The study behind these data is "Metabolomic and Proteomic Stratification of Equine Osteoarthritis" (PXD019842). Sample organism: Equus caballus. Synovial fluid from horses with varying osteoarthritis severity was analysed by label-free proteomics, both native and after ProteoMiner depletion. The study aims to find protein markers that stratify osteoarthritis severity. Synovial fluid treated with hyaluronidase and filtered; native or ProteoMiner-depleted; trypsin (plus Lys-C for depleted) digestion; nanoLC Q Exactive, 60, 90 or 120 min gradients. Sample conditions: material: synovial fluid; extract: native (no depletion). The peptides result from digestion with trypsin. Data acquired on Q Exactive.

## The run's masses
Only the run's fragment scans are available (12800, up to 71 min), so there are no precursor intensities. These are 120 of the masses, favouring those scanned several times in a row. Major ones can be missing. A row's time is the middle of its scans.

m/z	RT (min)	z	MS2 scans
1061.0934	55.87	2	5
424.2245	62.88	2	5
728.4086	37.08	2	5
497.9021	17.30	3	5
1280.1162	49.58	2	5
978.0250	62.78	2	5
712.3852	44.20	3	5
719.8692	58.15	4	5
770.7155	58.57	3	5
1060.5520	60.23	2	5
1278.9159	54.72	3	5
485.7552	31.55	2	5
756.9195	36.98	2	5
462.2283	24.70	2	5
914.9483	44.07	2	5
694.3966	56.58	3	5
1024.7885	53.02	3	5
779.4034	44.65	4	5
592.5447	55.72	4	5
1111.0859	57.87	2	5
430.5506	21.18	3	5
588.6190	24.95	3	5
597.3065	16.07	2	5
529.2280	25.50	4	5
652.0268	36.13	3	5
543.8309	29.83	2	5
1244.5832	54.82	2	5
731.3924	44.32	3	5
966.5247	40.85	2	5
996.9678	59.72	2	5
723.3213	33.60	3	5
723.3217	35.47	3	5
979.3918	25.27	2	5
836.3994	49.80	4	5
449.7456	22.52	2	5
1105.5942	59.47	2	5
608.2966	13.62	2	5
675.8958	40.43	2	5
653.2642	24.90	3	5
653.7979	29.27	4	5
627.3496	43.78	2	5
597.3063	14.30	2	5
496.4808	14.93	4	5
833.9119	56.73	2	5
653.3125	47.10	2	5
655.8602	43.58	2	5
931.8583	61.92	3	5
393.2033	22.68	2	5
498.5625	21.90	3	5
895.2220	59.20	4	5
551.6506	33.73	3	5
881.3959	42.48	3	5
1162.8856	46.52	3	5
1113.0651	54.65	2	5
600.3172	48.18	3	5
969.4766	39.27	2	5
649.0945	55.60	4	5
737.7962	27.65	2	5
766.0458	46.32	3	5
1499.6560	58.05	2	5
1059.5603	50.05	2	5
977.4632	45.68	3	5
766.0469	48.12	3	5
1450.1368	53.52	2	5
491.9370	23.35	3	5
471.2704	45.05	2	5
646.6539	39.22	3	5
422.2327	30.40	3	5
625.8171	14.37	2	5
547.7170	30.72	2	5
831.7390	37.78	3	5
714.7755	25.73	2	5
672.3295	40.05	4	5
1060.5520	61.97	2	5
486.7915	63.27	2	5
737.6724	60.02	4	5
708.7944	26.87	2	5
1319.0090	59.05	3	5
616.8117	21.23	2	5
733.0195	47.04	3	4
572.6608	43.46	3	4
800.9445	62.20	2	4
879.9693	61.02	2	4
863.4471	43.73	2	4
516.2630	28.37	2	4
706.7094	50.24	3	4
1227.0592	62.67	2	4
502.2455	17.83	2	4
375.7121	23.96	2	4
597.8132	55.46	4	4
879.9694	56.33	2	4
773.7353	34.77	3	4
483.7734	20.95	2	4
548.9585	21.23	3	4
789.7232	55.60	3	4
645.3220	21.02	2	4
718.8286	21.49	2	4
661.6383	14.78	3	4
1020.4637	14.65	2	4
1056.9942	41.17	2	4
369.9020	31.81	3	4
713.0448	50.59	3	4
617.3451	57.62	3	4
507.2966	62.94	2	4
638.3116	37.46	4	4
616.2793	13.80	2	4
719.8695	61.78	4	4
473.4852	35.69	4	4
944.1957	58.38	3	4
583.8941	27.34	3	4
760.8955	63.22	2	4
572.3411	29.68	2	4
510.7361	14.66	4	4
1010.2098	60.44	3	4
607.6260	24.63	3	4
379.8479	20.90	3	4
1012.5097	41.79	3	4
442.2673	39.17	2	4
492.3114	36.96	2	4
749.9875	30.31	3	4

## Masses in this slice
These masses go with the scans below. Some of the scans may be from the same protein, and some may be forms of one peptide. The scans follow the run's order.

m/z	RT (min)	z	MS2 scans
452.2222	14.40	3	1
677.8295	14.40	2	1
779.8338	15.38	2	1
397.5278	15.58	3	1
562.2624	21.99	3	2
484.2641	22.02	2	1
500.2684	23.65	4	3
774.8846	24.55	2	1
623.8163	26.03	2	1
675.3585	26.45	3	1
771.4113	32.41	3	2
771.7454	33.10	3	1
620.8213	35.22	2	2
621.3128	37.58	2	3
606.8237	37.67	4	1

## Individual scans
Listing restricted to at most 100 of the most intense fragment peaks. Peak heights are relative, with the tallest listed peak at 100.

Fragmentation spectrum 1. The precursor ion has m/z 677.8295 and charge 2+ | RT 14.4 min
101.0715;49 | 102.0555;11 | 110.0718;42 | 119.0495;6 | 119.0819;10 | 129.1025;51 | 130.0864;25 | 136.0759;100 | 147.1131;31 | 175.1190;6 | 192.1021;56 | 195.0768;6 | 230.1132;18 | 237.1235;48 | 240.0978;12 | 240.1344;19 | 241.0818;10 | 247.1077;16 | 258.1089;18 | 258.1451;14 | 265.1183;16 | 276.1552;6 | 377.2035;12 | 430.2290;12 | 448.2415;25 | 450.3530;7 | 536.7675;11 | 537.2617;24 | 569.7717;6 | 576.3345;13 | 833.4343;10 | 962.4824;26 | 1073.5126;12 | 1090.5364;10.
Candidate sequences:
1. YTQEEQKATEK - 0.99
From: AIG1-type G domain-containing protein (F7BTI3)
Assignments:
- 101.07: imm(Q)
- 102.06: imm(E)
- 129.10: y1-H2O
- 130.09: y1-NH3
- 136.08: imm(Y)
- 147.11: y1
- 230.11: int(TQ)
- 237.12: a2
- 240.10: int(QE-H2O)
- 247.11: b2-H2O
- 258.11: int(QE)
- 258.15: y2-H2O
- 265.12: b2
- 276.16: y2
- 377.20: y3
- 430.23: y4-H2O
- 448.24: y4
- 536.77: y9-H2O(2+)
- 537.26: y9-NH3(2+)
- 576.33: y5
- 833.43: y7
- 962.48: y8
- 1073.51: y9-NH3
- 1090.54: y9

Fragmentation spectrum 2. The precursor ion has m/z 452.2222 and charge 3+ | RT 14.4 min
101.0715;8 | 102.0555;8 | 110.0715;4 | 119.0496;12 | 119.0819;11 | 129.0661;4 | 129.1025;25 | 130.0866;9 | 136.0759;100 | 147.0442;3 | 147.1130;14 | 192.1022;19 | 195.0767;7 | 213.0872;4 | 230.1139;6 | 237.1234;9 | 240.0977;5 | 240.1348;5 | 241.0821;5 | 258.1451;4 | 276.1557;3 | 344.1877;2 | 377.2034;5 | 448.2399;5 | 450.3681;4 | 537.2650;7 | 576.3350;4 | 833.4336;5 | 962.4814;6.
The same neutral mass as scan 1, at another charge and at about the same time. Recurring here: scan 1's y1, y2, y3, y4, y5, y7 and y8.
Candidate sequences:
1. YTQEEQKATEK - 0.99
From: AIG1-type G domain-containing protein (F7BTI3)
Assignments:
- 101.07: imm(Q)
- 102.06: imm(E)
- 129.10: y1-H2O
- 130.09: y1-NH3
- 136.08: imm(Y)
- 147.11: y1
- 230.11: int(TQ)
- 237.12: a2
- 258.15: y2-H2O
- 276.16: y2
- 344.19: y6-NH3(2+)
- 377.20: y3
- 448.24: y4
- 537.27: y9-NH3(2+)
- 576.34: y5
- 833.43: y7
- 962.48: y8

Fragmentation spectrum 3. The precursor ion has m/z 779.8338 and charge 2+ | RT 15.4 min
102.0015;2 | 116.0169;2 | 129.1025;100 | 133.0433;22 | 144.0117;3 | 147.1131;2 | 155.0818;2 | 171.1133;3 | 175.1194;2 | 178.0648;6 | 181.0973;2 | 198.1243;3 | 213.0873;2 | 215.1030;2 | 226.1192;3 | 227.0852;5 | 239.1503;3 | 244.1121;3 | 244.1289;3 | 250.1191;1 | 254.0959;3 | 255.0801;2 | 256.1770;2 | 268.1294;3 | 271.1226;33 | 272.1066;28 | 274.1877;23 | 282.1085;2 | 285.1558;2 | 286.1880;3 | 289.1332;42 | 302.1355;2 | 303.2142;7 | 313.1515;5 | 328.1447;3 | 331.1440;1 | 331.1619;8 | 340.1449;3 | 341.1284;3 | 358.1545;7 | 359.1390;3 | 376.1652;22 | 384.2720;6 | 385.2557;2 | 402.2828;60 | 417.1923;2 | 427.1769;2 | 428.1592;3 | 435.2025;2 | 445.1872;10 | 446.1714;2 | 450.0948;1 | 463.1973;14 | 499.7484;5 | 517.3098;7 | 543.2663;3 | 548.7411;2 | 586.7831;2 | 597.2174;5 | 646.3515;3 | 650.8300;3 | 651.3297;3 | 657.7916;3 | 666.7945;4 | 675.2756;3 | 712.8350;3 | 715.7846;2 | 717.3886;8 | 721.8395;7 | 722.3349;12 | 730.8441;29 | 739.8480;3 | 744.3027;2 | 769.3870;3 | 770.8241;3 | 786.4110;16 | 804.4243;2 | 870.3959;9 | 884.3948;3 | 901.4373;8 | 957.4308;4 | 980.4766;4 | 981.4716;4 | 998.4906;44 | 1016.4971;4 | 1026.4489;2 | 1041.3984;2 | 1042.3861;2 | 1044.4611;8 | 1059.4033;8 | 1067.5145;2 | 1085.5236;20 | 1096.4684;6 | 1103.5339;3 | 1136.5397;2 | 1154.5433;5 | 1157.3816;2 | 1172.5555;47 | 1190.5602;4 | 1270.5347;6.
Candidate sequences:
1. C(cam)KSSPDS(ph)AEDVRK - 0.99
From: Alpha-2-HS-glycoprotein (AHSG, A0A5F5Q0V8)
Assignments:
- 129.10: y1-H2O
- 133.04: a1
- 147.11: y1
- 213.09: int(PD)
- 215.10: int(DV)
- 256.18: int(VR)
- 271.12: b2-H2O
- 272.11: b2-NH3
- 286.19: y2-NH3
- 289.13: b2
- 303.21: y2
- 358.15: b3-H2O
- 359.14: b3-NH3
- 376.17: b3
- 384.27: y3-H2O
- 385.26: y3-NH3
- 402.28: y3
- 435.20: a4
- 445.19: b4-H2O
- 446.17: b4-NH3
- 463.20: b4
- 499.75: y9-H3PO4(2+)
- 517.31: y4
- 543.27: y10-H3PO4(2+)
- 548.74: y9(2+)
- 586.78: y11-H3PO4(2+)
- 646.35: y5
- 650.83: y12-H3PO4(2+)
- 651.33: y12-H3PO4(2+) 13C
- 657.79: b12-H3PO4(2+)
- 675.28: b6
- 717.39: y6
- 730.84: p-H3PO4(2+)
- 744.30: b7-H3PO4
- 770.82: p-H2O(2+)
- 786.41: y7-H3PO4
- 884.39: y7
- 901.44: y8-H3PO4
- 998.49: y9-H3PO4
- 1059.40: b10-H3PO4
- 1085.52: y10-H3PO4
- 1096.47: y9
- 1157.38: b10
- 1172.56: y11-H3PO4
- 1270.53: y11

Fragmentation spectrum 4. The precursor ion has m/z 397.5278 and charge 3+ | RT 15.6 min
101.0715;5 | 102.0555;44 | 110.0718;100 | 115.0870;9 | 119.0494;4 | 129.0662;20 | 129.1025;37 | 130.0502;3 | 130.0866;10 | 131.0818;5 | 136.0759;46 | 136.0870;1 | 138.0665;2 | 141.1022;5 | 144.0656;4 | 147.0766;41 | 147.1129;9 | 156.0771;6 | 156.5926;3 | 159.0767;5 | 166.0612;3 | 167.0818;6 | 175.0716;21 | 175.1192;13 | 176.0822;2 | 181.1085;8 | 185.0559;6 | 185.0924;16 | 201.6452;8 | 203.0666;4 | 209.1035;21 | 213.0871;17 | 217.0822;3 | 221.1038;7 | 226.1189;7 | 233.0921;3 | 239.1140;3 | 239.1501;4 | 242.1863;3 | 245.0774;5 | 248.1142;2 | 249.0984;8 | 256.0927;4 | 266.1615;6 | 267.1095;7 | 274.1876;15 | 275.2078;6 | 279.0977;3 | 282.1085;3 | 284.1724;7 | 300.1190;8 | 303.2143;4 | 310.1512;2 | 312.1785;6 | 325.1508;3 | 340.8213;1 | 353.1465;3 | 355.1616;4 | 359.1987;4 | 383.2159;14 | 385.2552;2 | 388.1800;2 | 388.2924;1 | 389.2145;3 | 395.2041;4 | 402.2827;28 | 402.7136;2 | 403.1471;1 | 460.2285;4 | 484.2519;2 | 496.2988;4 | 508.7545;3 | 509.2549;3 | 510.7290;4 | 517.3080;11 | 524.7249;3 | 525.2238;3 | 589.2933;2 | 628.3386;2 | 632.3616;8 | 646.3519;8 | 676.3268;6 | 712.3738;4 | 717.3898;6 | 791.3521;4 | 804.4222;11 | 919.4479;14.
Against scan 3, this peptide measures about 368.09 Da lighter. Shared peaks include that scan's y1, y2, y3, y4, y5 and y6.
Candidate sequences:
1. SSPDSAEDVRK - 0.99
From: Alpha-2-HS-glycoprotein (AHSG, A0A5F5Q0V8)
Assignments:
- 102.06: imm(E)
- 129.10: y1-H2O
- 130.09: y1-NH3
- 147.08: a2
- 147.11: y1
- 175.07: b2
- 201.65: y3(2+)
- 282.11: int(SPD-H2O)
- 300.12: int(SPD)
- 303.21: y2
- 359.20: y6(2+)
- 385.26: y3-NH3
- 402.28: y3
- 402.71: y7(2+)
- 403.15: int(DSAE)
- 460.23: y8(2+)
- 508.75: y9(2+)
- 509.25: y9(2+) 13C
- 517.31: y4
- 628.34: y5-H2O
- 646.35: y5
- 717.39: y6
- 804.42: y7
- 919.45: y8

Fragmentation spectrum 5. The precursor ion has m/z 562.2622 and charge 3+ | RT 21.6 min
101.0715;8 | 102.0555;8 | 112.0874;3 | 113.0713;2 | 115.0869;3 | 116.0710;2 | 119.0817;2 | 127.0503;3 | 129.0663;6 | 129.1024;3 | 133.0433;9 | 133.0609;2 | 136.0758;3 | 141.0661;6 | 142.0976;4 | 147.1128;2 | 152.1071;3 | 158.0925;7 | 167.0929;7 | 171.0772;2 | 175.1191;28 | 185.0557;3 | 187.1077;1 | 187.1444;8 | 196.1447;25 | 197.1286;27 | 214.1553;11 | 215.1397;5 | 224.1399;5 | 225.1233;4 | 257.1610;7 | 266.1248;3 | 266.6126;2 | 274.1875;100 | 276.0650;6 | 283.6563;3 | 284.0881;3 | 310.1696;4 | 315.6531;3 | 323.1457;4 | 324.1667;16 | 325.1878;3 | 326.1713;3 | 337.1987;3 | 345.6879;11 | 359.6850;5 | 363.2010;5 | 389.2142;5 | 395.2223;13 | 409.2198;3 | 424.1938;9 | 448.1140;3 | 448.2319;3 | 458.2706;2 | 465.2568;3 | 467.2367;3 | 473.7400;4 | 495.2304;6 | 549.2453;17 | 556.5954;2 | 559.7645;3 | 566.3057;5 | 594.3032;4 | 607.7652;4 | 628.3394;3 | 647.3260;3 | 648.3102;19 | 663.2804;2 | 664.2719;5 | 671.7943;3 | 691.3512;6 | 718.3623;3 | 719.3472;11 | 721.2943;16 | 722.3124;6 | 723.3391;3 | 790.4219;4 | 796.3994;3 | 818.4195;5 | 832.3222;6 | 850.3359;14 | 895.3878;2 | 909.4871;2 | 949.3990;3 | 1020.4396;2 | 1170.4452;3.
Candidate sequences:
1. QLTQH(cam)AVEGDC(cam)DVR - 0.90
From: Alpha-2-HS-glycoprotein (AHSG, A0A5F5Q0V8)
Assignments:
- 101.07: a1
- 102.06: imm(E)
- 112.09: imm(R-NH3)
- 133.04: imm(C(cam))
- 158.09: y1-NH3
- 175.12: y1
- 187.14: int(LT-CO)
- 197.13: int(LT-H2O)
- 214.16: a2
- 215.14: int(LT)
- 224.14: b2-H2O
- 225.12: b2-NH3
- 257.16: y2-NH3
- 266.12: int(H(cam)A)
- 266.61: y4-NH3(2+)
- 274.19: y2
- 276.07: int(DC(cam))
- 323.15: int(QH(cam))
- 324.17: b5-H2O(2+)
- 325.19: b3-H2O
- 326.17: b3-NH3
- 359.69: b6-H2O(2+)
- 389.21: y3
- 409.22: b7-H2O(2+)
- 424.19: int(TQH(cam))
- 448.11: int(GDC(cam)D)
- 473.74: b8-H2O(2+)
- 495.23: int(TQH(cam)A)
- 549.25: y4
- 559.76: b10-H2O(2+)
- 607.77: y10(2+)
- 647.33: b5-H2O
- 648.31: b5-NH3
- 663.28: y11-NH3(2+)
- 664.27: y5
- 671.79: y11(2+)
- 718.36: b6-H2O
- 719.35: b6-NH3
- 721.29: y6
- 722.31: y12(2+)
- 818.42: b7-NH3
- 832.32: y7-H2O
- 850.34: y7
- 949.40: y8
- 1020.44: y9

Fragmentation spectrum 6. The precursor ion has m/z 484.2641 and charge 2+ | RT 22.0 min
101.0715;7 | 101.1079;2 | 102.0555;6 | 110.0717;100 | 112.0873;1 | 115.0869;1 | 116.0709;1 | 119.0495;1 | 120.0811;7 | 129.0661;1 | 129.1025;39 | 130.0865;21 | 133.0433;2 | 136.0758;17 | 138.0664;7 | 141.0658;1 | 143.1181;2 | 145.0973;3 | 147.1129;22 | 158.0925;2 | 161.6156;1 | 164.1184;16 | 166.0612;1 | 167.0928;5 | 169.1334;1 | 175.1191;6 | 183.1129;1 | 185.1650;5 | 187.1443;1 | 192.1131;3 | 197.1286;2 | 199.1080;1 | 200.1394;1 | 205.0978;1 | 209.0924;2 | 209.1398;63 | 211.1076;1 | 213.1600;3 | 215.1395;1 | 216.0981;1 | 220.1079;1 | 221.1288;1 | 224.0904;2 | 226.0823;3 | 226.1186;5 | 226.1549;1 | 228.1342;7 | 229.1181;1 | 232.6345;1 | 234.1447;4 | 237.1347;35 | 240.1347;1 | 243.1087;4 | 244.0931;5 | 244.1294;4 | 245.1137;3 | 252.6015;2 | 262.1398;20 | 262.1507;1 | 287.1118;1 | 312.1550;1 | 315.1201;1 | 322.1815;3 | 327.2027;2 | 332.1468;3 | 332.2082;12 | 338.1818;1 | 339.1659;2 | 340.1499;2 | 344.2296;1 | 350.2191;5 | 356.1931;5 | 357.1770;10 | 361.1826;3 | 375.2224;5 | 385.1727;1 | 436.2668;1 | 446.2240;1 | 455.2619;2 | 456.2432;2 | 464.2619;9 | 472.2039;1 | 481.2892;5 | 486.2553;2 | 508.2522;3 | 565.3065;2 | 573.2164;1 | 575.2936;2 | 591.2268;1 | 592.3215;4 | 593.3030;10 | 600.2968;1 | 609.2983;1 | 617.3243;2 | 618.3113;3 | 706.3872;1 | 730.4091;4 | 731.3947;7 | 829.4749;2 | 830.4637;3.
Candidate sequences:
1. HVLNQ(deam)IDK - 0.95
2. HVLN(deam)QIDK - 0.05
From: Alpha-2-HS-glycoprotein (AHSG, A0A5F5Q0V8)
Assignments for the first candidate:
- 101.11: imm(K)
- 110.07: imm(H)
- 129.10: y1-H2O
- 130.09: y1-NH3
- 147.11: y1
- 185.17: int(VL-CO)
- 200.14: int(LN-CO)
- 209.14: a2
- 213.16: int(VL)
- 216.10: int(NQ(deam)-CO)
- 228.13: int(LN)
- 229.12: int(ID)
- 232.63: b4(2+)
- 237.13: b2
- 244.09: int(NQ(deam))
- 244.13: y2-H2O
- 245.11: y2-NH3
- 262.14: y2
- 327.20: int(VLN)
- 332.21: b3-H2O
- 350.22: b3
- 357.18: int(LNQ(deam))
- 375.22: y3
- 436.27: a4
- 456.24: int(VLNQ(deam))
- 464.26: b4
- 472.20: int(NQ(deam)ID)
- 486.26: y4-H2O
- 565.31: a5
- 575.29: b5-H2O
- 593.30: b5
- 600.30: y5-H2O
- 618.31: y5
- 706.39: b6
- 731.39: y6
- 830.46: y7

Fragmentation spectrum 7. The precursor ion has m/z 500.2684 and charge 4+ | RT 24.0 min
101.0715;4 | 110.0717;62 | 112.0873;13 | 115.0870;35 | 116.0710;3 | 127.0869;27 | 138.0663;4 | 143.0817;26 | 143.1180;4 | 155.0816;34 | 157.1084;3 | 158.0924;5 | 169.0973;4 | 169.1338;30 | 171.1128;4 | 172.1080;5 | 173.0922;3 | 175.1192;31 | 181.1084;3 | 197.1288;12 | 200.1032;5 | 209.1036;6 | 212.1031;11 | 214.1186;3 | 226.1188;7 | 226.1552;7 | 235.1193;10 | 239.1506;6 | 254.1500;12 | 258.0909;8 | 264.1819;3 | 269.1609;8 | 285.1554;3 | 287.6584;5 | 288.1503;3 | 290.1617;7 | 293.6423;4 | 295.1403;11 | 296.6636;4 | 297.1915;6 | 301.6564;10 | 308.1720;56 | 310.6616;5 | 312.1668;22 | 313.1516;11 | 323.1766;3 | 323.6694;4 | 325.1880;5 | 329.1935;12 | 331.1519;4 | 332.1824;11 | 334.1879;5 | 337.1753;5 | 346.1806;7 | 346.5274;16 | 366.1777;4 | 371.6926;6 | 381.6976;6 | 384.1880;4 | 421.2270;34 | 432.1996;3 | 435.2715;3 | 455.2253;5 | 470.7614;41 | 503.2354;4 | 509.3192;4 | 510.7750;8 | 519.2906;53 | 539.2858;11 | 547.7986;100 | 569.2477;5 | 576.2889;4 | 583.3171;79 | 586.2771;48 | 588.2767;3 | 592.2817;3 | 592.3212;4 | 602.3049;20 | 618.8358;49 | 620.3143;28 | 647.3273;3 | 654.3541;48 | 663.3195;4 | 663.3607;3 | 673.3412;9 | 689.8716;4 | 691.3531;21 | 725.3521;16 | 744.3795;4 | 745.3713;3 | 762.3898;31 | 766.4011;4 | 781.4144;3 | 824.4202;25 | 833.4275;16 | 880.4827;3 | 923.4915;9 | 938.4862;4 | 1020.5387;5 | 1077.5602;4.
Candidate sequences:
1. VAHPNTAAAAGPVVRPC(cam)PGR - 0.99
From: Alpha-2-HS-glycoprotein (AHSG, A0A5F5Q0V8)
Assignments:
- 110.07: imm(H)
- 112.09: imm(R-NH3)
- 115.09: int(AA-CO)
- 127.09: int(GP-CO)
- 143.08: int(AA)
- 143.12: a2
- 155.08: int(GP)
- 157.11: y1-H2O
- 158.09: y1-NH3
- 169.13: int(PV-CO)
- 171.11: b2
- 173.09: int(TA)
- 175.12: y1
- 181.11: int(AH-CO)
- 197.13: int(PV)
- 200.10: int(AAG)
- 209.10: int(AH)
- 212.10: int(PN)
- 214.12: int(AAA)
- 226.12: int(AGP)
- 235.12: int(HP)
- 254.15: int(GPV)
- 258.09: int(PC(cam))
- 285.16: int(AAAA)
- 290.16: b3-H2O
- 293.64: y5(2+)
- 295.14: int(PNT-H2O)
- 301.66: b6-H2O(2+)
- 308.17: b3
- 310.66: b6(2+)
- 312.17: y3-NH3
- 313.15: int(PNT)
- 325.19: int(AGPV)
- 329.19: y3
- 337.18: b7-H2O(2+)
- 346.18: b7(2+)
- 346.53: y9(3+)
- 371.69: y6(2+)
- 381.70: b8(2+)
- 384.19: int(PNTA)
- 421.23: y7(2+)
- 455.23: int(PNTAA)
- 470.76: y8(2+)
- 510.78: y9-NH3(2+)
- 519.29: y9(2+)
- 539.29: y10-NH3(2+)
- 547.80: y10(2+)
- 569.25: y5-NH3
- 583.32: y11(2+)
- 586.28: y5
- 592.32: a6
- 602.30: b6-H2O
- 618.84: y12(2+)
- 620.31: b6
- 654.35: y13(2+)
- 663.36: a7
- 673.34: b7-H2O
- 689.87: y14(2+)
- 691.35: b7
- 725.35: y6-NH3
- 744.38: b8-H2O
- 762.39: b8
- 824.42: y7-NH3
- 833.43: b9
- 923.49: y8-NH3
- 1020.54: y9-NH3
- 1077.56: y10-NH3

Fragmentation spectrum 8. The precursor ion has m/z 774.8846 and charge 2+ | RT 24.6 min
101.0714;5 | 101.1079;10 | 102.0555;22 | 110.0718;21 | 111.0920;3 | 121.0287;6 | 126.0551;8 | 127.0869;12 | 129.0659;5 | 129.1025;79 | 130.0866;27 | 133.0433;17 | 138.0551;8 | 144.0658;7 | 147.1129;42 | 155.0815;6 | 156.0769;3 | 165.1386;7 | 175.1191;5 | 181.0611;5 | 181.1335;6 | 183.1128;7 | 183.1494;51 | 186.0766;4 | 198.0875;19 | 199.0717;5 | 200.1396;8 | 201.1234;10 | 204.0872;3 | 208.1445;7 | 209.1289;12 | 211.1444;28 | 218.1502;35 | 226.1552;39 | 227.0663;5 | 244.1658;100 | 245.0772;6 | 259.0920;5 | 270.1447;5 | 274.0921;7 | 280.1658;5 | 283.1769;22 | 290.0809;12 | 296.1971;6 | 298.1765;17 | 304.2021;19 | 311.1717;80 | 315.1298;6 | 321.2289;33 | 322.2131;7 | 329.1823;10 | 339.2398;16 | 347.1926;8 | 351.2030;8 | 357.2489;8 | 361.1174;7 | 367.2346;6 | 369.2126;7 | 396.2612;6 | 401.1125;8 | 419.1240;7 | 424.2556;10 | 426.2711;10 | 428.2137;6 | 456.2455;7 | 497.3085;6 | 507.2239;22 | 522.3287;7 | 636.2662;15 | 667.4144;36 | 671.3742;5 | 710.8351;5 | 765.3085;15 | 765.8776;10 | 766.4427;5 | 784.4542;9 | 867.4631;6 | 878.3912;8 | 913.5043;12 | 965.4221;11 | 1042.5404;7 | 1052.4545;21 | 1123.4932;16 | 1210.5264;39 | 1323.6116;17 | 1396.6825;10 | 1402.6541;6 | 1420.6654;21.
Candidate sequences:
1. KPLSASSIEEC(cam)EAK - 0.99
From: Plasminogen (PLG, A0A9L0SQ87)
Assignments:
- 101.11: a1
- 102.06: imm(E)
- 129.10: y1-H2O
- 130.09: y1-NH3
- 133.04: imm(C(cam))
- 147.11: y1
- 200.14: y2-H2O
- 201.12: y2-NH3
- 208.14: b2-H2O
- 209.13: b2-NH3
- 218.15: y2
- 226.16: b2
- 280.17: int(PLS-H2O)
- 298.18: int(PLS)
- 321.23: b3-H2O
- 322.21: b3-NH3
- 329.18: y3-H2O
- 339.24: b3
- 347.19: y3
- 361.12: int(C(cam)EA)
- 369.21: int(PLSA)
- 401.11: int(EEC(cam)-H2O)
- 419.12: int(EEC(cam))
- 426.27: b4
- 456.25: int(PLSAS)
- 497.31: b5
- 507.22: y4
- 636.27: y5
- 671.37: b7
- 710.84: y13(2+)
- 765.31: y6
- 765.88: p-H2O(2+)
- 766.44: b8-H2O
- 784.45: b8
- 878.39: y7
- 913.50: b9
- 965.42: y8
- 1042.54: b10
- 1052.45: y9
- 1123.49: y10
- 1210.53: y11
- 1323.61: y12
- 1402.65: b13
- 1420.67: y13

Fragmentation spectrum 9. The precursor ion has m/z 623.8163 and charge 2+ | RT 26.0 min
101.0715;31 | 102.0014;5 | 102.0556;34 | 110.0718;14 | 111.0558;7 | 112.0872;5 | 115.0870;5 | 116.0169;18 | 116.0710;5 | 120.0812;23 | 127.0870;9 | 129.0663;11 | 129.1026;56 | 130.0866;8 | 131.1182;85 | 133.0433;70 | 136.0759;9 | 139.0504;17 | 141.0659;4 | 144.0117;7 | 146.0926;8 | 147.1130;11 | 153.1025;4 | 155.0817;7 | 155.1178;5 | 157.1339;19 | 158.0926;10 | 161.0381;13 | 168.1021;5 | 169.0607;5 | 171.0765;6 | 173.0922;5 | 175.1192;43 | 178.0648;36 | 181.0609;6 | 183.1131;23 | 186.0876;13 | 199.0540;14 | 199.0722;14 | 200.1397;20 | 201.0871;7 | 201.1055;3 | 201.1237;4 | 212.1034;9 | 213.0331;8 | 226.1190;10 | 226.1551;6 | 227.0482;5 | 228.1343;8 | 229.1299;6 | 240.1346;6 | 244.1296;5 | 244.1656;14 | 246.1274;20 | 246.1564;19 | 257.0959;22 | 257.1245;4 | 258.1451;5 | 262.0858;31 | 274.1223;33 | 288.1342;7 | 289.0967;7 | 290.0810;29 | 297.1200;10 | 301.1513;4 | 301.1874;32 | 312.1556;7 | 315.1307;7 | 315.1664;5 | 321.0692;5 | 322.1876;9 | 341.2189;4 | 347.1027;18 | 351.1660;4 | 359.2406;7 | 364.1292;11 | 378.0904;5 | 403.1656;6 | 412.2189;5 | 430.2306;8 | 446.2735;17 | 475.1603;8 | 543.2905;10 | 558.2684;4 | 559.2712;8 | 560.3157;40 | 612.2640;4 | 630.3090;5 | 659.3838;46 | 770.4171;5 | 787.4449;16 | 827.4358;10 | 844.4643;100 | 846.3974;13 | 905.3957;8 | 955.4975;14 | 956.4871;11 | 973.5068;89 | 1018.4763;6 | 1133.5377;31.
Candidate sequences:
1. IC(cam)EGQVNSLAR - 0.99
From: Complement C3 (C3, A0A9L0RG95)
Assignments:
- 101.07: imm(Q)
- 102.06: imm(E)
- 112.09: imm(R-NH3)
- 133.04: imm(C(cam))
- 158.09: y1-NH3
- 175.12: y1
- 229.13: y2-NH3
- 246.13: a2
- 246.16: y2
- 274.12: b2
- 297.12: int(EGQ-H2O)
- 301.15: int(VNS)
- 315.13: int(EGQ)
- 315.17: int(NSL)
- 347.10: int(C(cam)EG)
- 359.24: y3
- 403.17: b3
- 446.27: y4
- 475.16: int(C(cam)EGQ)
- 543.29: y5-NH3
- 558.27: y10-H2O(2+)
- 560.32: y5
- 659.38: y6
- 770.42: y7-NH3
- 787.44: y7
- 827.44: y8-NH3
- 844.46: y8
- 955.50: y9-H2O
- 956.49: y9-NH3
- 973.51: y9
- 1133.54: y10

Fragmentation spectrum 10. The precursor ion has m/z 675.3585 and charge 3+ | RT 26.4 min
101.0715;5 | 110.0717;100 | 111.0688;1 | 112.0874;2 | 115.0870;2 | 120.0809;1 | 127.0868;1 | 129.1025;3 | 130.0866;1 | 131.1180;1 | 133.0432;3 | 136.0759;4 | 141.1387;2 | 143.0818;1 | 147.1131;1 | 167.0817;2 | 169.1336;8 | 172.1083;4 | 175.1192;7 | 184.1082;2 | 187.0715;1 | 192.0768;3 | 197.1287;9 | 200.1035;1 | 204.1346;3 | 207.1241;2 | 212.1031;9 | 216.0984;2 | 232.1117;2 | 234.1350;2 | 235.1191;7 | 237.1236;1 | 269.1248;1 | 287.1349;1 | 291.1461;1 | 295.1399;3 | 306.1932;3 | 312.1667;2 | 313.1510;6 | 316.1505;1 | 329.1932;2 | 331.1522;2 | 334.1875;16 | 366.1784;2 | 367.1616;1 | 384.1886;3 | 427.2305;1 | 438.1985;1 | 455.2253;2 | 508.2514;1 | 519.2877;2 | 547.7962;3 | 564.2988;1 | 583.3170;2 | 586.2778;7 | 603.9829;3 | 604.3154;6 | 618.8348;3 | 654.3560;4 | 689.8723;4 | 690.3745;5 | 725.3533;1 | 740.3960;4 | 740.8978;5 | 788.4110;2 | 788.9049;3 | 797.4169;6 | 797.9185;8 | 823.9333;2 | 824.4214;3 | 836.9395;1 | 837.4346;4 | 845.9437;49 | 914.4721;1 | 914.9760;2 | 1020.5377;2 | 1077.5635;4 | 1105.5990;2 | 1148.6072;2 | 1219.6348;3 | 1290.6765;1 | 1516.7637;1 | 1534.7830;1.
Against scan 7, this peptide measures about 26.01 Da heavier. Recurring here: that scan's y3, y5, y9(2+), y10(2+), y11(2+), y12(2+), y13(2+) and y14(2+). Shifted by that mass: scan 7's b2 to 197.13, b3 to 334.19, b8 to 788.41.
Candidate sequences:
1. (+26)-VAHPNTAAAAGPVVRPC(cam)PGR - 0.85
From: Alpha-2-HS-glycoprotein (AHSG, A0A5F5Q0V8)
Assignments:
- 110.07: imm(H)
- 112.09: imm(R-NH3)
- 115.09: int(AA-CO)
- 133.04: imm(C(cam))
- 143.08: int(AA)
- 169.13: a2
- 175.12: y1
- 184.11: int(PN-CO)
- 197.13: b2
- 200.10: int(AAG)
- 207.12: int(HP-CO)
- 212.10: int(PN)
- 216.10: int(NT)
- 235.12: int(HP)
- 269.12: int(NTA-H2O)
- 287.13: int(NTA)
- 295.14: int(PNT-H2O)
- 306.19: a3
- 312.17: y3-NH3
- 313.15: int(PNT)
- 329.19: y3
- 334.19: b3
- 384.19: int(PNTA)
- 455.23: int(PNTAA)
- 519.29: y9(2+)
- 547.80: y10(2+)
- 564.30: y17(3+)
- 583.32: y11(2+)
- 586.28: y5
- 618.83: y12(2+)
- 654.36: y13(2+)
- 689.87: y14(2+)
- 690.37: y14(2+) 13C
- 725.35: y6-NH3
- 740.40: y15(2+)
- 740.90: y15(2+) 13C
- 788.41: b8
- 788.90: y16-NH3(2+)
- 797.42: y16(2+)
- 797.92: y16(2+) 13C
- 824.42: y7-NH3
- 836.94: y17-H2O(2+)
- 837.43: y17-NH3(2+)
- 845.94: y17(2+)
- 914.47: y18(2+)
- 914.98: y18(2+) 13C
- 1020.54: y9-NH3
- 1077.56: y10-NH3
- 1148.61: y11-NH3
- 1219.63: y12-NH3
- 1290.68: y13-NH3

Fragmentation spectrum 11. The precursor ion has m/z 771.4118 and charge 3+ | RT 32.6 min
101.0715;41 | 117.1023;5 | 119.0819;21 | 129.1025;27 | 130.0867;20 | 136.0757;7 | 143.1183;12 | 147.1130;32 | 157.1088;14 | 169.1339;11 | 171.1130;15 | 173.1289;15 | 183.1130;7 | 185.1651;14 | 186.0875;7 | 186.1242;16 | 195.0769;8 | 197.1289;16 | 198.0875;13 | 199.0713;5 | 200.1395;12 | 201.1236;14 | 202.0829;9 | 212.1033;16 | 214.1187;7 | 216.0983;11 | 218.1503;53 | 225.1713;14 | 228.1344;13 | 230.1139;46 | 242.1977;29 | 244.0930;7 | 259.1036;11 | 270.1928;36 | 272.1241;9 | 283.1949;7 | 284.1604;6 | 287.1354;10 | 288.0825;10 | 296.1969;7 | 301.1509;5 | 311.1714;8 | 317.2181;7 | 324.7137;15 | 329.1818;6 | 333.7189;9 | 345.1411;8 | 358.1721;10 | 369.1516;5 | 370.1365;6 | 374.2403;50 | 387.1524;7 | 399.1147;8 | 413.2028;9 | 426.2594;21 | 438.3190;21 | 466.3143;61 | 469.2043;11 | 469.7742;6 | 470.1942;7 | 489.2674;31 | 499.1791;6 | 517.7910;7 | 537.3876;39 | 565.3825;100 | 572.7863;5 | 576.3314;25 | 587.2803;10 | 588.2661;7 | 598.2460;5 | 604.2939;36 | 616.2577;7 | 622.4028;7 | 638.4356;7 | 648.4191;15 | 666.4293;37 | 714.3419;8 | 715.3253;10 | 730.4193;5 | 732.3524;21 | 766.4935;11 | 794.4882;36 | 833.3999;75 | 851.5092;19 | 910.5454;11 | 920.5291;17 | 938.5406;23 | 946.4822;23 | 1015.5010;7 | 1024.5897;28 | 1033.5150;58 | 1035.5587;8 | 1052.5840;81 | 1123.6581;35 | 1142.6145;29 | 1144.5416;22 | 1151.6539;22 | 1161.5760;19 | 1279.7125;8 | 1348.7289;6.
Candidate sequences:
1. RIPVVTQGSNVQSLTQDDGVAK - 0.99
From: Complement C3 (C3, A0A9L0RG95)
Assignments:
- 101.07: imm(Q)
- 129.10: y1-H2O
- 130.09: y1-NH3
- 143.12: int(VA-CO)
- 147.11: y1
- 169.13: int(PV-CO)
- 171.11: int(VA)
- 186.09: int(QG)
- 186.12: int(NV-CO)
- 197.13: int(PV)
- 198.09: int(QS-H2O)
- 200.14: y2-H2O
- 201.12: y2-NH3
- 202.08: int(SN)
- 212.10: int(TQ-H2O)
- 214.12: int(NV)
- 216.10: int(QS)
- 218.15: y2
- 228.13: int(VQ)
- 230.11: int(TQ)
- 242.20: a2
- 244.09: int(QD)
- 259.10: int(GSN)
- 270.19: b2
- 272.12: int(DGV)
- 283.19: b5(2+)
- 287.14: int(TQG)
- 288.08: int(DDG)
- 296.20: int(PVV)
- 301.15: int(SNV)
- 311.17: int(VTQ-H2O)
- 317.22: y3
- 324.71: b6-H2O(2+)
- 329.18: int(VTQ)
- 333.72: b6(2+)
- 345.14: int(TQD)
- 358.17: int(GSNV)
- 374.24: y4
- 387.15: int(DDGV)
- 426.26: b8(2+)
- 438.32: a4
- 466.31: b4
- 469.77: b9(2+)
- 489.27: y5
- 517.79: b10-H2O(2+)
- 537.39: a5
- 565.38: b5
- 576.33: b11(2+)
- 604.29: y6
- 638.44: a6
- 648.42: b6-H2O
- 666.43: b6
- 714.34: y7-H2O
- 715.33: y7-NH3
- 732.35: y7
- 766.49: a7
- 794.49: b7
- 833.40: y8
- 851.51: b8
- 910.55: a9
- 920.53: b9-H2O
- 938.54: b9
- 946.48: y9
- 1015.50: y10-H2O
- 1024.59: a10
- 1033.52: y10
- 1035.56: b10-NH3
- 1052.58: b10
- 1123.66: a11
- 1144.54: y11-NH3
- 1151.65: b11
- 1161.58: y11
- 1279.71: b12
- 1348.73: b13-H2O

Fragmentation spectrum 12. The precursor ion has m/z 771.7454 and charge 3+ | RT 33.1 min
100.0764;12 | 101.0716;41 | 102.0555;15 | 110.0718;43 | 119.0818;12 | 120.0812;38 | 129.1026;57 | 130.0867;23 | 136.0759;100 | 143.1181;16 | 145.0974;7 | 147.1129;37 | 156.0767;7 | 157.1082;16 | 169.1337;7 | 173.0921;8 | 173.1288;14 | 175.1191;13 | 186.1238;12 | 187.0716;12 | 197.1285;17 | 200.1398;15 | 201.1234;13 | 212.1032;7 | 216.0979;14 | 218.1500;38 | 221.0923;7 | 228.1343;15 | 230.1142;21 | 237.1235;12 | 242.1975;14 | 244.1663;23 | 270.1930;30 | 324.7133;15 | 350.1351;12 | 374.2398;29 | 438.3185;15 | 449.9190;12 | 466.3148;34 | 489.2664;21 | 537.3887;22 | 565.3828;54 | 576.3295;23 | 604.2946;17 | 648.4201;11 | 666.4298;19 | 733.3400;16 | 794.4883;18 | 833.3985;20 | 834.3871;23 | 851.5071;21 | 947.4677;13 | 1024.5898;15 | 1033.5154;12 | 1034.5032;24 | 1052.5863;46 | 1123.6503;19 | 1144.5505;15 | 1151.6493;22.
Relative to scan 11, this peptide measures about 1.00 Da heavier. Recurring here: scan 11's b10, b11, b11(2+), y1, y2, y4, y5 and y6. Moved by the same mass: scan 11's y7 to 733.34, y8 to 834.39, y9 to 947.47, y10 to 1034.50.
Candidate sequences:
1. RIPVVTQGSNVQSLTQ(deam)DDGVAK - 0.85
2. RIPVVTQGSNVQSLTQDDGVAK as its M+1 isotope - 0.15
From: Complement C3 (C3, A0A9L0RG95)
Assignments for the first candidate:
- 101.07: imm(Q)
- 129.10: y1-H2O
- 130.09: y1-NH3
- 147.11: y1
- 169.13: int(PV-CO)
- 175.12: b3-H2O(2+)
- 197.13: int(PV)
- 200.14: y2-H2O
- 201.12: y2-NH3
- 212.10: int(TQ-H2O)
- 216.10: int(QS)
- 218.15: y2
- 228.13: int(VQ)
- 230.11: int(TQ)
- 242.20: a2
- 270.19: b2
- 324.71: b6-H2O(2+)
- 374.24: y4
- 438.32: a4
- 466.31: b4
- 489.27: y5
- 537.39: a5
- 565.38: b5
- 576.33: b11(2+)
- 604.29: y6
- 648.42: b6-H2O
- 666.43: b6
- 733.34: y7
- 794.49: b7
- 834.39: y8
- 851.51: b8
- 947.47: y9
- 1024.59: a10
- 1034.50: y10
- 1052.59: b10
- 1144.55: y11-H2O
- 1151.65: b11

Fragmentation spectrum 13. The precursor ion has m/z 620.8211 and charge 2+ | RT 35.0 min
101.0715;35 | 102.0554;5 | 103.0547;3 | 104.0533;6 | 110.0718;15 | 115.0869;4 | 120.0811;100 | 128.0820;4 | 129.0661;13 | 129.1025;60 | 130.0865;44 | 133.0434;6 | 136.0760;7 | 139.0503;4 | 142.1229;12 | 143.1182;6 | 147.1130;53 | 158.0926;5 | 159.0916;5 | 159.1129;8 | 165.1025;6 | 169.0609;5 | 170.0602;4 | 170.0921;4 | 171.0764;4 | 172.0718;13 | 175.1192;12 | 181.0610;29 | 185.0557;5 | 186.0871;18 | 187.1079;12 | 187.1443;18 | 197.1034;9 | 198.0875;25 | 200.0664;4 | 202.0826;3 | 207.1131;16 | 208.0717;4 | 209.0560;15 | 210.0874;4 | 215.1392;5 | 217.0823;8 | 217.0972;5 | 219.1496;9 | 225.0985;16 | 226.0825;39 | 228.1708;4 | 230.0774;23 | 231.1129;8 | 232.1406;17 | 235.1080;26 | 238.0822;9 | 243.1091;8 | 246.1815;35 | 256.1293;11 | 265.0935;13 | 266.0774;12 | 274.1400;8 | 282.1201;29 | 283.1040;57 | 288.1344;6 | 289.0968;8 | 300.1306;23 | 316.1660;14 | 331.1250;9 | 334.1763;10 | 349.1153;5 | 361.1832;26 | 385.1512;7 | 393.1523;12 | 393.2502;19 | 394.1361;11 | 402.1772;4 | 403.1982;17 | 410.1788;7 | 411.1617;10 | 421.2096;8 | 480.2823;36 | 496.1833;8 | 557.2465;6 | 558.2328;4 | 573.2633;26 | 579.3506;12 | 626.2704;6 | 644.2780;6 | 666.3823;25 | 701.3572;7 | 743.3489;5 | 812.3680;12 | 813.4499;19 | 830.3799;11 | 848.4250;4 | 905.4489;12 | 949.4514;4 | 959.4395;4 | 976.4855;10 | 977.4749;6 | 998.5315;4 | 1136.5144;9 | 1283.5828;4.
Candidate sequences:
1. QNGQFSVSFVK - 0.99
From: Alpha-2-HS-glycoprotein (AHSG, A0A5F5Q0V8)
Assignments:
- 101.07: a1
- 120.08: imm(F)
- 129.10: y1-H2O
- 130.09: y1-NH3
- 147.11: y1
- 158.09: int(GQ-CO)
- 159.11: int(SV-CO)
- 172.07: int(NG)
- 186.09: int(GQ)
- 187.11: int(SV)
- 207.11: int(FS-CO)
- 217.10: int(FS-H2O)
- 225.10: b2-H2O
- 226.08: b2-NH3
- 228.17: y2-H2O
- 235.11: int(FS)
- 243.11: b2
- 246.18: y2
- 256.13: int(SVS-H2O)
- 274.14: int(SVS)
- 282.12: b3-H2O
- 283.10: b3-NH3
- 300.13: b3
- 316.17: int(FSV-H2O)
- 334.18: int(FSV)
- 393.25: y3
- 410.18: b4-H2O
- 411.16: b4-NH3
- 421.21: int(FSVS)
- 480.28: y4
- 557.25: b5-H2O
- 558.23: b5-NH3
- 579.35: y5
- 644.28: b6-H2O
- 666.38: y6
- 743.35: b7-H2O
- 813.45: y7
- 830.38: b8-H2O
- 998.53: y9
Likely interfering peptide: ITDNMFC(cam)AGFKPDEGR [z=3] - y1 175.12, b2 215.14, y2 232.14, y3 361.18, y5 573.26, y6 701.36, y7 848.43, y8 905.45, y9 976.49, y10 1136.51, y11 1283.58

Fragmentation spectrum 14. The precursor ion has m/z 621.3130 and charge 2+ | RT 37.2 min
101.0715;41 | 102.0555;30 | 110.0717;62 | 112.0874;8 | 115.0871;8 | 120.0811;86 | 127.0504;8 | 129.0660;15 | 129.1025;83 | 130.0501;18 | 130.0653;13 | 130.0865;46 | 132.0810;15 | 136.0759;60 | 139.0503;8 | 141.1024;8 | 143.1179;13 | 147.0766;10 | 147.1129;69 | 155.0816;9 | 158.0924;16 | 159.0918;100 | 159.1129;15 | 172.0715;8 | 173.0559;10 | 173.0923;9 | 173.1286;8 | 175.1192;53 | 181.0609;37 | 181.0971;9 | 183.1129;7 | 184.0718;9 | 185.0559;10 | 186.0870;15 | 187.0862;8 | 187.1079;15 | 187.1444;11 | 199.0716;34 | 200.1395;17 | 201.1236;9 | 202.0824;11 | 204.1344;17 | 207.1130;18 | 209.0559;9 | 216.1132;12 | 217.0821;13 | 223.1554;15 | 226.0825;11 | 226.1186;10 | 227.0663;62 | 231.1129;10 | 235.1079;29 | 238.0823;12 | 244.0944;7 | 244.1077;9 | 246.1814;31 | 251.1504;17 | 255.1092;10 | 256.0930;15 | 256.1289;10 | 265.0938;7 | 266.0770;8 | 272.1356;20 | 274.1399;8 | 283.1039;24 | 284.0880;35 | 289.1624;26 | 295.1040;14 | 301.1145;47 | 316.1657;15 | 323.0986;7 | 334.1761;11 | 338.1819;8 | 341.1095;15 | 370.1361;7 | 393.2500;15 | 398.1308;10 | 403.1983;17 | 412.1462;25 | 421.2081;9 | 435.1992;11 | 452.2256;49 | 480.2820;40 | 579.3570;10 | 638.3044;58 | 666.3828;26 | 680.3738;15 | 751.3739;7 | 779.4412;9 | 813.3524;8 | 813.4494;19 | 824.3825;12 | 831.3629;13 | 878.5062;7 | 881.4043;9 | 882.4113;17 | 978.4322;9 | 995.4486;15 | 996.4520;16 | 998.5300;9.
Against scan 13, this peptide measures about 0.98 Da heavier. Recurring here: scan 13's y1, y2, y3, y4, y6, y7 and y9. Shifted by that mass: that scan's b2 to 244.09, b3 to 301.11.
Candidate sequences:
1. QN(deam)GQFSVSFVK - 0.99
From: Alpha-2-HS-glycoprotein (AHSG, A0A5F5Q0V8)
Assignments:
- 101.07: a1
- 120.08: imm(F)
- 129.10: y1-H2O
- 130.09: y1-NH3
- 147.11: y1
- 226.08: b2-H2O
- 227.07: b2-NH3
- 244.09: b2
- 246.18: y2
- 256.13: int(SVS-H2O)
- 274.14: int(SVS)
- 283.10: b3-H2O
- 284.09: b3-NH3
- 301.11: b3
- 316.17: int(FSV-H2O)
- 334.18: int(FSV)
- 393.25: y3
- 412.15: b4-NH3
- 421.21: int(FSVS)
- 480.28: y4
- 666.38: y6
- 813.45: y7
- 831.36: b8-H2O
- 978.43: b9-H2O
- 996.45: b9
- 998.53: y9

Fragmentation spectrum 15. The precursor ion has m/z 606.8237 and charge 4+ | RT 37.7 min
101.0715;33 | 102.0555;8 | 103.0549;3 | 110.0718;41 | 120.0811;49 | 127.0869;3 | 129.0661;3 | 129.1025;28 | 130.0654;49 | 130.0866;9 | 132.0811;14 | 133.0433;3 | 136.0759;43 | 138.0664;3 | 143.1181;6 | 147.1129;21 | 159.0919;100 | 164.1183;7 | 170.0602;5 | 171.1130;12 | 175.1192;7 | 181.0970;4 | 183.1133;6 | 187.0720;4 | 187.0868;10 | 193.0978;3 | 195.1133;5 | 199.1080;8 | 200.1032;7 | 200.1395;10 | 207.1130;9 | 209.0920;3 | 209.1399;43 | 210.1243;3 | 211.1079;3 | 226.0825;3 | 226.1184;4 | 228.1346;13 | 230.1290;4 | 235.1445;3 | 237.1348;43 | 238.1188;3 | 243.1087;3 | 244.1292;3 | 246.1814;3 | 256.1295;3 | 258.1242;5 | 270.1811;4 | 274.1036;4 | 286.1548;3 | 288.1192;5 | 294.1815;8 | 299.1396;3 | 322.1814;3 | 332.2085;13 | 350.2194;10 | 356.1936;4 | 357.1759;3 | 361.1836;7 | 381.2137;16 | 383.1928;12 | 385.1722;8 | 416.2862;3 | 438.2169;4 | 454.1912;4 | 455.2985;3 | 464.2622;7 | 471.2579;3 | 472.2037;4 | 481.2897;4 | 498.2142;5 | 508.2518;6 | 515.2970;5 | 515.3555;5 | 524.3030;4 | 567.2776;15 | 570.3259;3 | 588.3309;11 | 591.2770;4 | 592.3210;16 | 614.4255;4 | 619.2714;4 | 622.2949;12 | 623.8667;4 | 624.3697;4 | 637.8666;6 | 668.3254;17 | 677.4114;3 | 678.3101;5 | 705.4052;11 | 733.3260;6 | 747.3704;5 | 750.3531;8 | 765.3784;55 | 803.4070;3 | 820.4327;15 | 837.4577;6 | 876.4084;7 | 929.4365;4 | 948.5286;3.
Against scan 6, this peptide measures about 1456.75 Da heavier. The peaks in common include scan 6's b2, b3, b4 and y1.
Candidate sequences:
1. HVLNQIDKVQVWAQPTGESFK - 0.99
From: Alpha-2-HS-glycoprotein (AHSG, A0A5F5Q0V8)
Assignments:
- 101.07: imm(Q)
- 102.06: imm(E)
- 110.07: imm(H)
- 120.08: imm(F)
- 129.10: y1-H2O
- 130.09: y1-NH3
- 147.11: y1
- 159.09: imm(W)
- 171.11: int(PT-CO)
- 181.10: int(PT-H2O)
- 187.07: int(GE)
- 199.11: int(PT)
- 200.10: int(AQ)
- 200.14: int(LN-CO)
- 209.14: a2
- 226.12: int(QP)
- 228.13: int(LN)
- 230.13: int(WA-CO)
- 237.13: b2
- 238.12: int(PTG-H2O)
- 243.11: int(NQ)
- 244.13: int(DK)
- 256.13: int(PTG)
- 258.12: int(WA)
- 274.10: int(GES)
- 286.15: int(VW)
- 288.12: int(TGE)
- 294.18: y2
- 332.21: b3-H2O
- 350.22: b3
- 356.19: int(LNQ)
- 357.18: int(QID)
- 381.21: y3
- 383.19: y7(2+)
- 385.17: int(PTGE)
- 438.22: y8-H2O(2+)
- 455.30: int(KVQV)
- 464.26: b4
- 471.26: int(DKVQ)
- 472.20: int(PTGES)
- 515.30: b9-H2O(2+)
- 524.30: b9(2+)
- 567.28: y5
- 588.33: b10(2+)
- 592.32: b5
- 619.27: int(PTGESF)
- 637.87: b11(2+)
- 668.33: y6
- 677.41: a6
- 705.41: b6
- 747.37: y7-H2O
- 765.38: y7
- 803.41: b7-NH3
- 820.43: b7
- 876.41: y8-NH3
- 948.53: b8
Likely interfering peptide: C(cam)VHTPVEGYYVVAVVK [z=3] - y2 246.18, y4 416.29, b4 498.21, y5 515.36, y6 614.43

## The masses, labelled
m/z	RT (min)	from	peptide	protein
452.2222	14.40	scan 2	YTQEEQKATEK	AIG1-type G domain-containing protein (F7BTI3)
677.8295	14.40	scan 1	YTQEEQKATEK	AIG1-type G domain-containing protein (F7BTI3)
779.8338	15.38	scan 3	C(cam)KSSPDS(ph)AEDVRK	AHSG
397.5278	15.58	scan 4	SSPDSAEDVRK	AHSG
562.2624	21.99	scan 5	QLTQH(cam)AVEGDC(cam)DVR	AHSG
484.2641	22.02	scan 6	HVLNQ(deam)IDK (site uncertain)	AHSG
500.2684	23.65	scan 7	VAHPNTAAAAGPVVRPC(cam)PGR	AHSG
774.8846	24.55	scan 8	KPLSASSIEEC(cam)EAK	PLG
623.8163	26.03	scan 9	IC(cam)EGQVNSLAR	Complement C3 (A0A9L0RG95)
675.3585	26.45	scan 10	(+26)-VAHPNTAAAAGPVVRPC(cam)PGR	AHSG
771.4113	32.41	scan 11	RIPVVTQGSNVQSLTQDDGVAK	Complement C3 (A0A9L0RG95)
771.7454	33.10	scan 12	RIPVVTQGSNVQSLTQ(deam)DDGVAK	Complement C3 (A0A9L0RG95)
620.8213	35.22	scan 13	QNGQFSVSFVK	AHSG
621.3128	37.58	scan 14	QN(deam)GQFSVSFVK	AHSG
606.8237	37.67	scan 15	HVLNQIDKVQVWAQPTGESFK	AHSG

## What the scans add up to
- Scans 3, 4, 5, 6, 7, 10, 13, 14 and 15: 7 peptides of Alpha-2-HS-glycoprotein (AHSG, A0A5F5Q0V8). These scans cover residues 58-78, 103-116, 120-143 and 338-357 of its 363 residues.
- Scans 9, 11 and 12: 2 peptides of Complement C3 (C3, A0A9L0RG95). These scans cover residues 459-480 and 1230-1240 of its 1736 residues.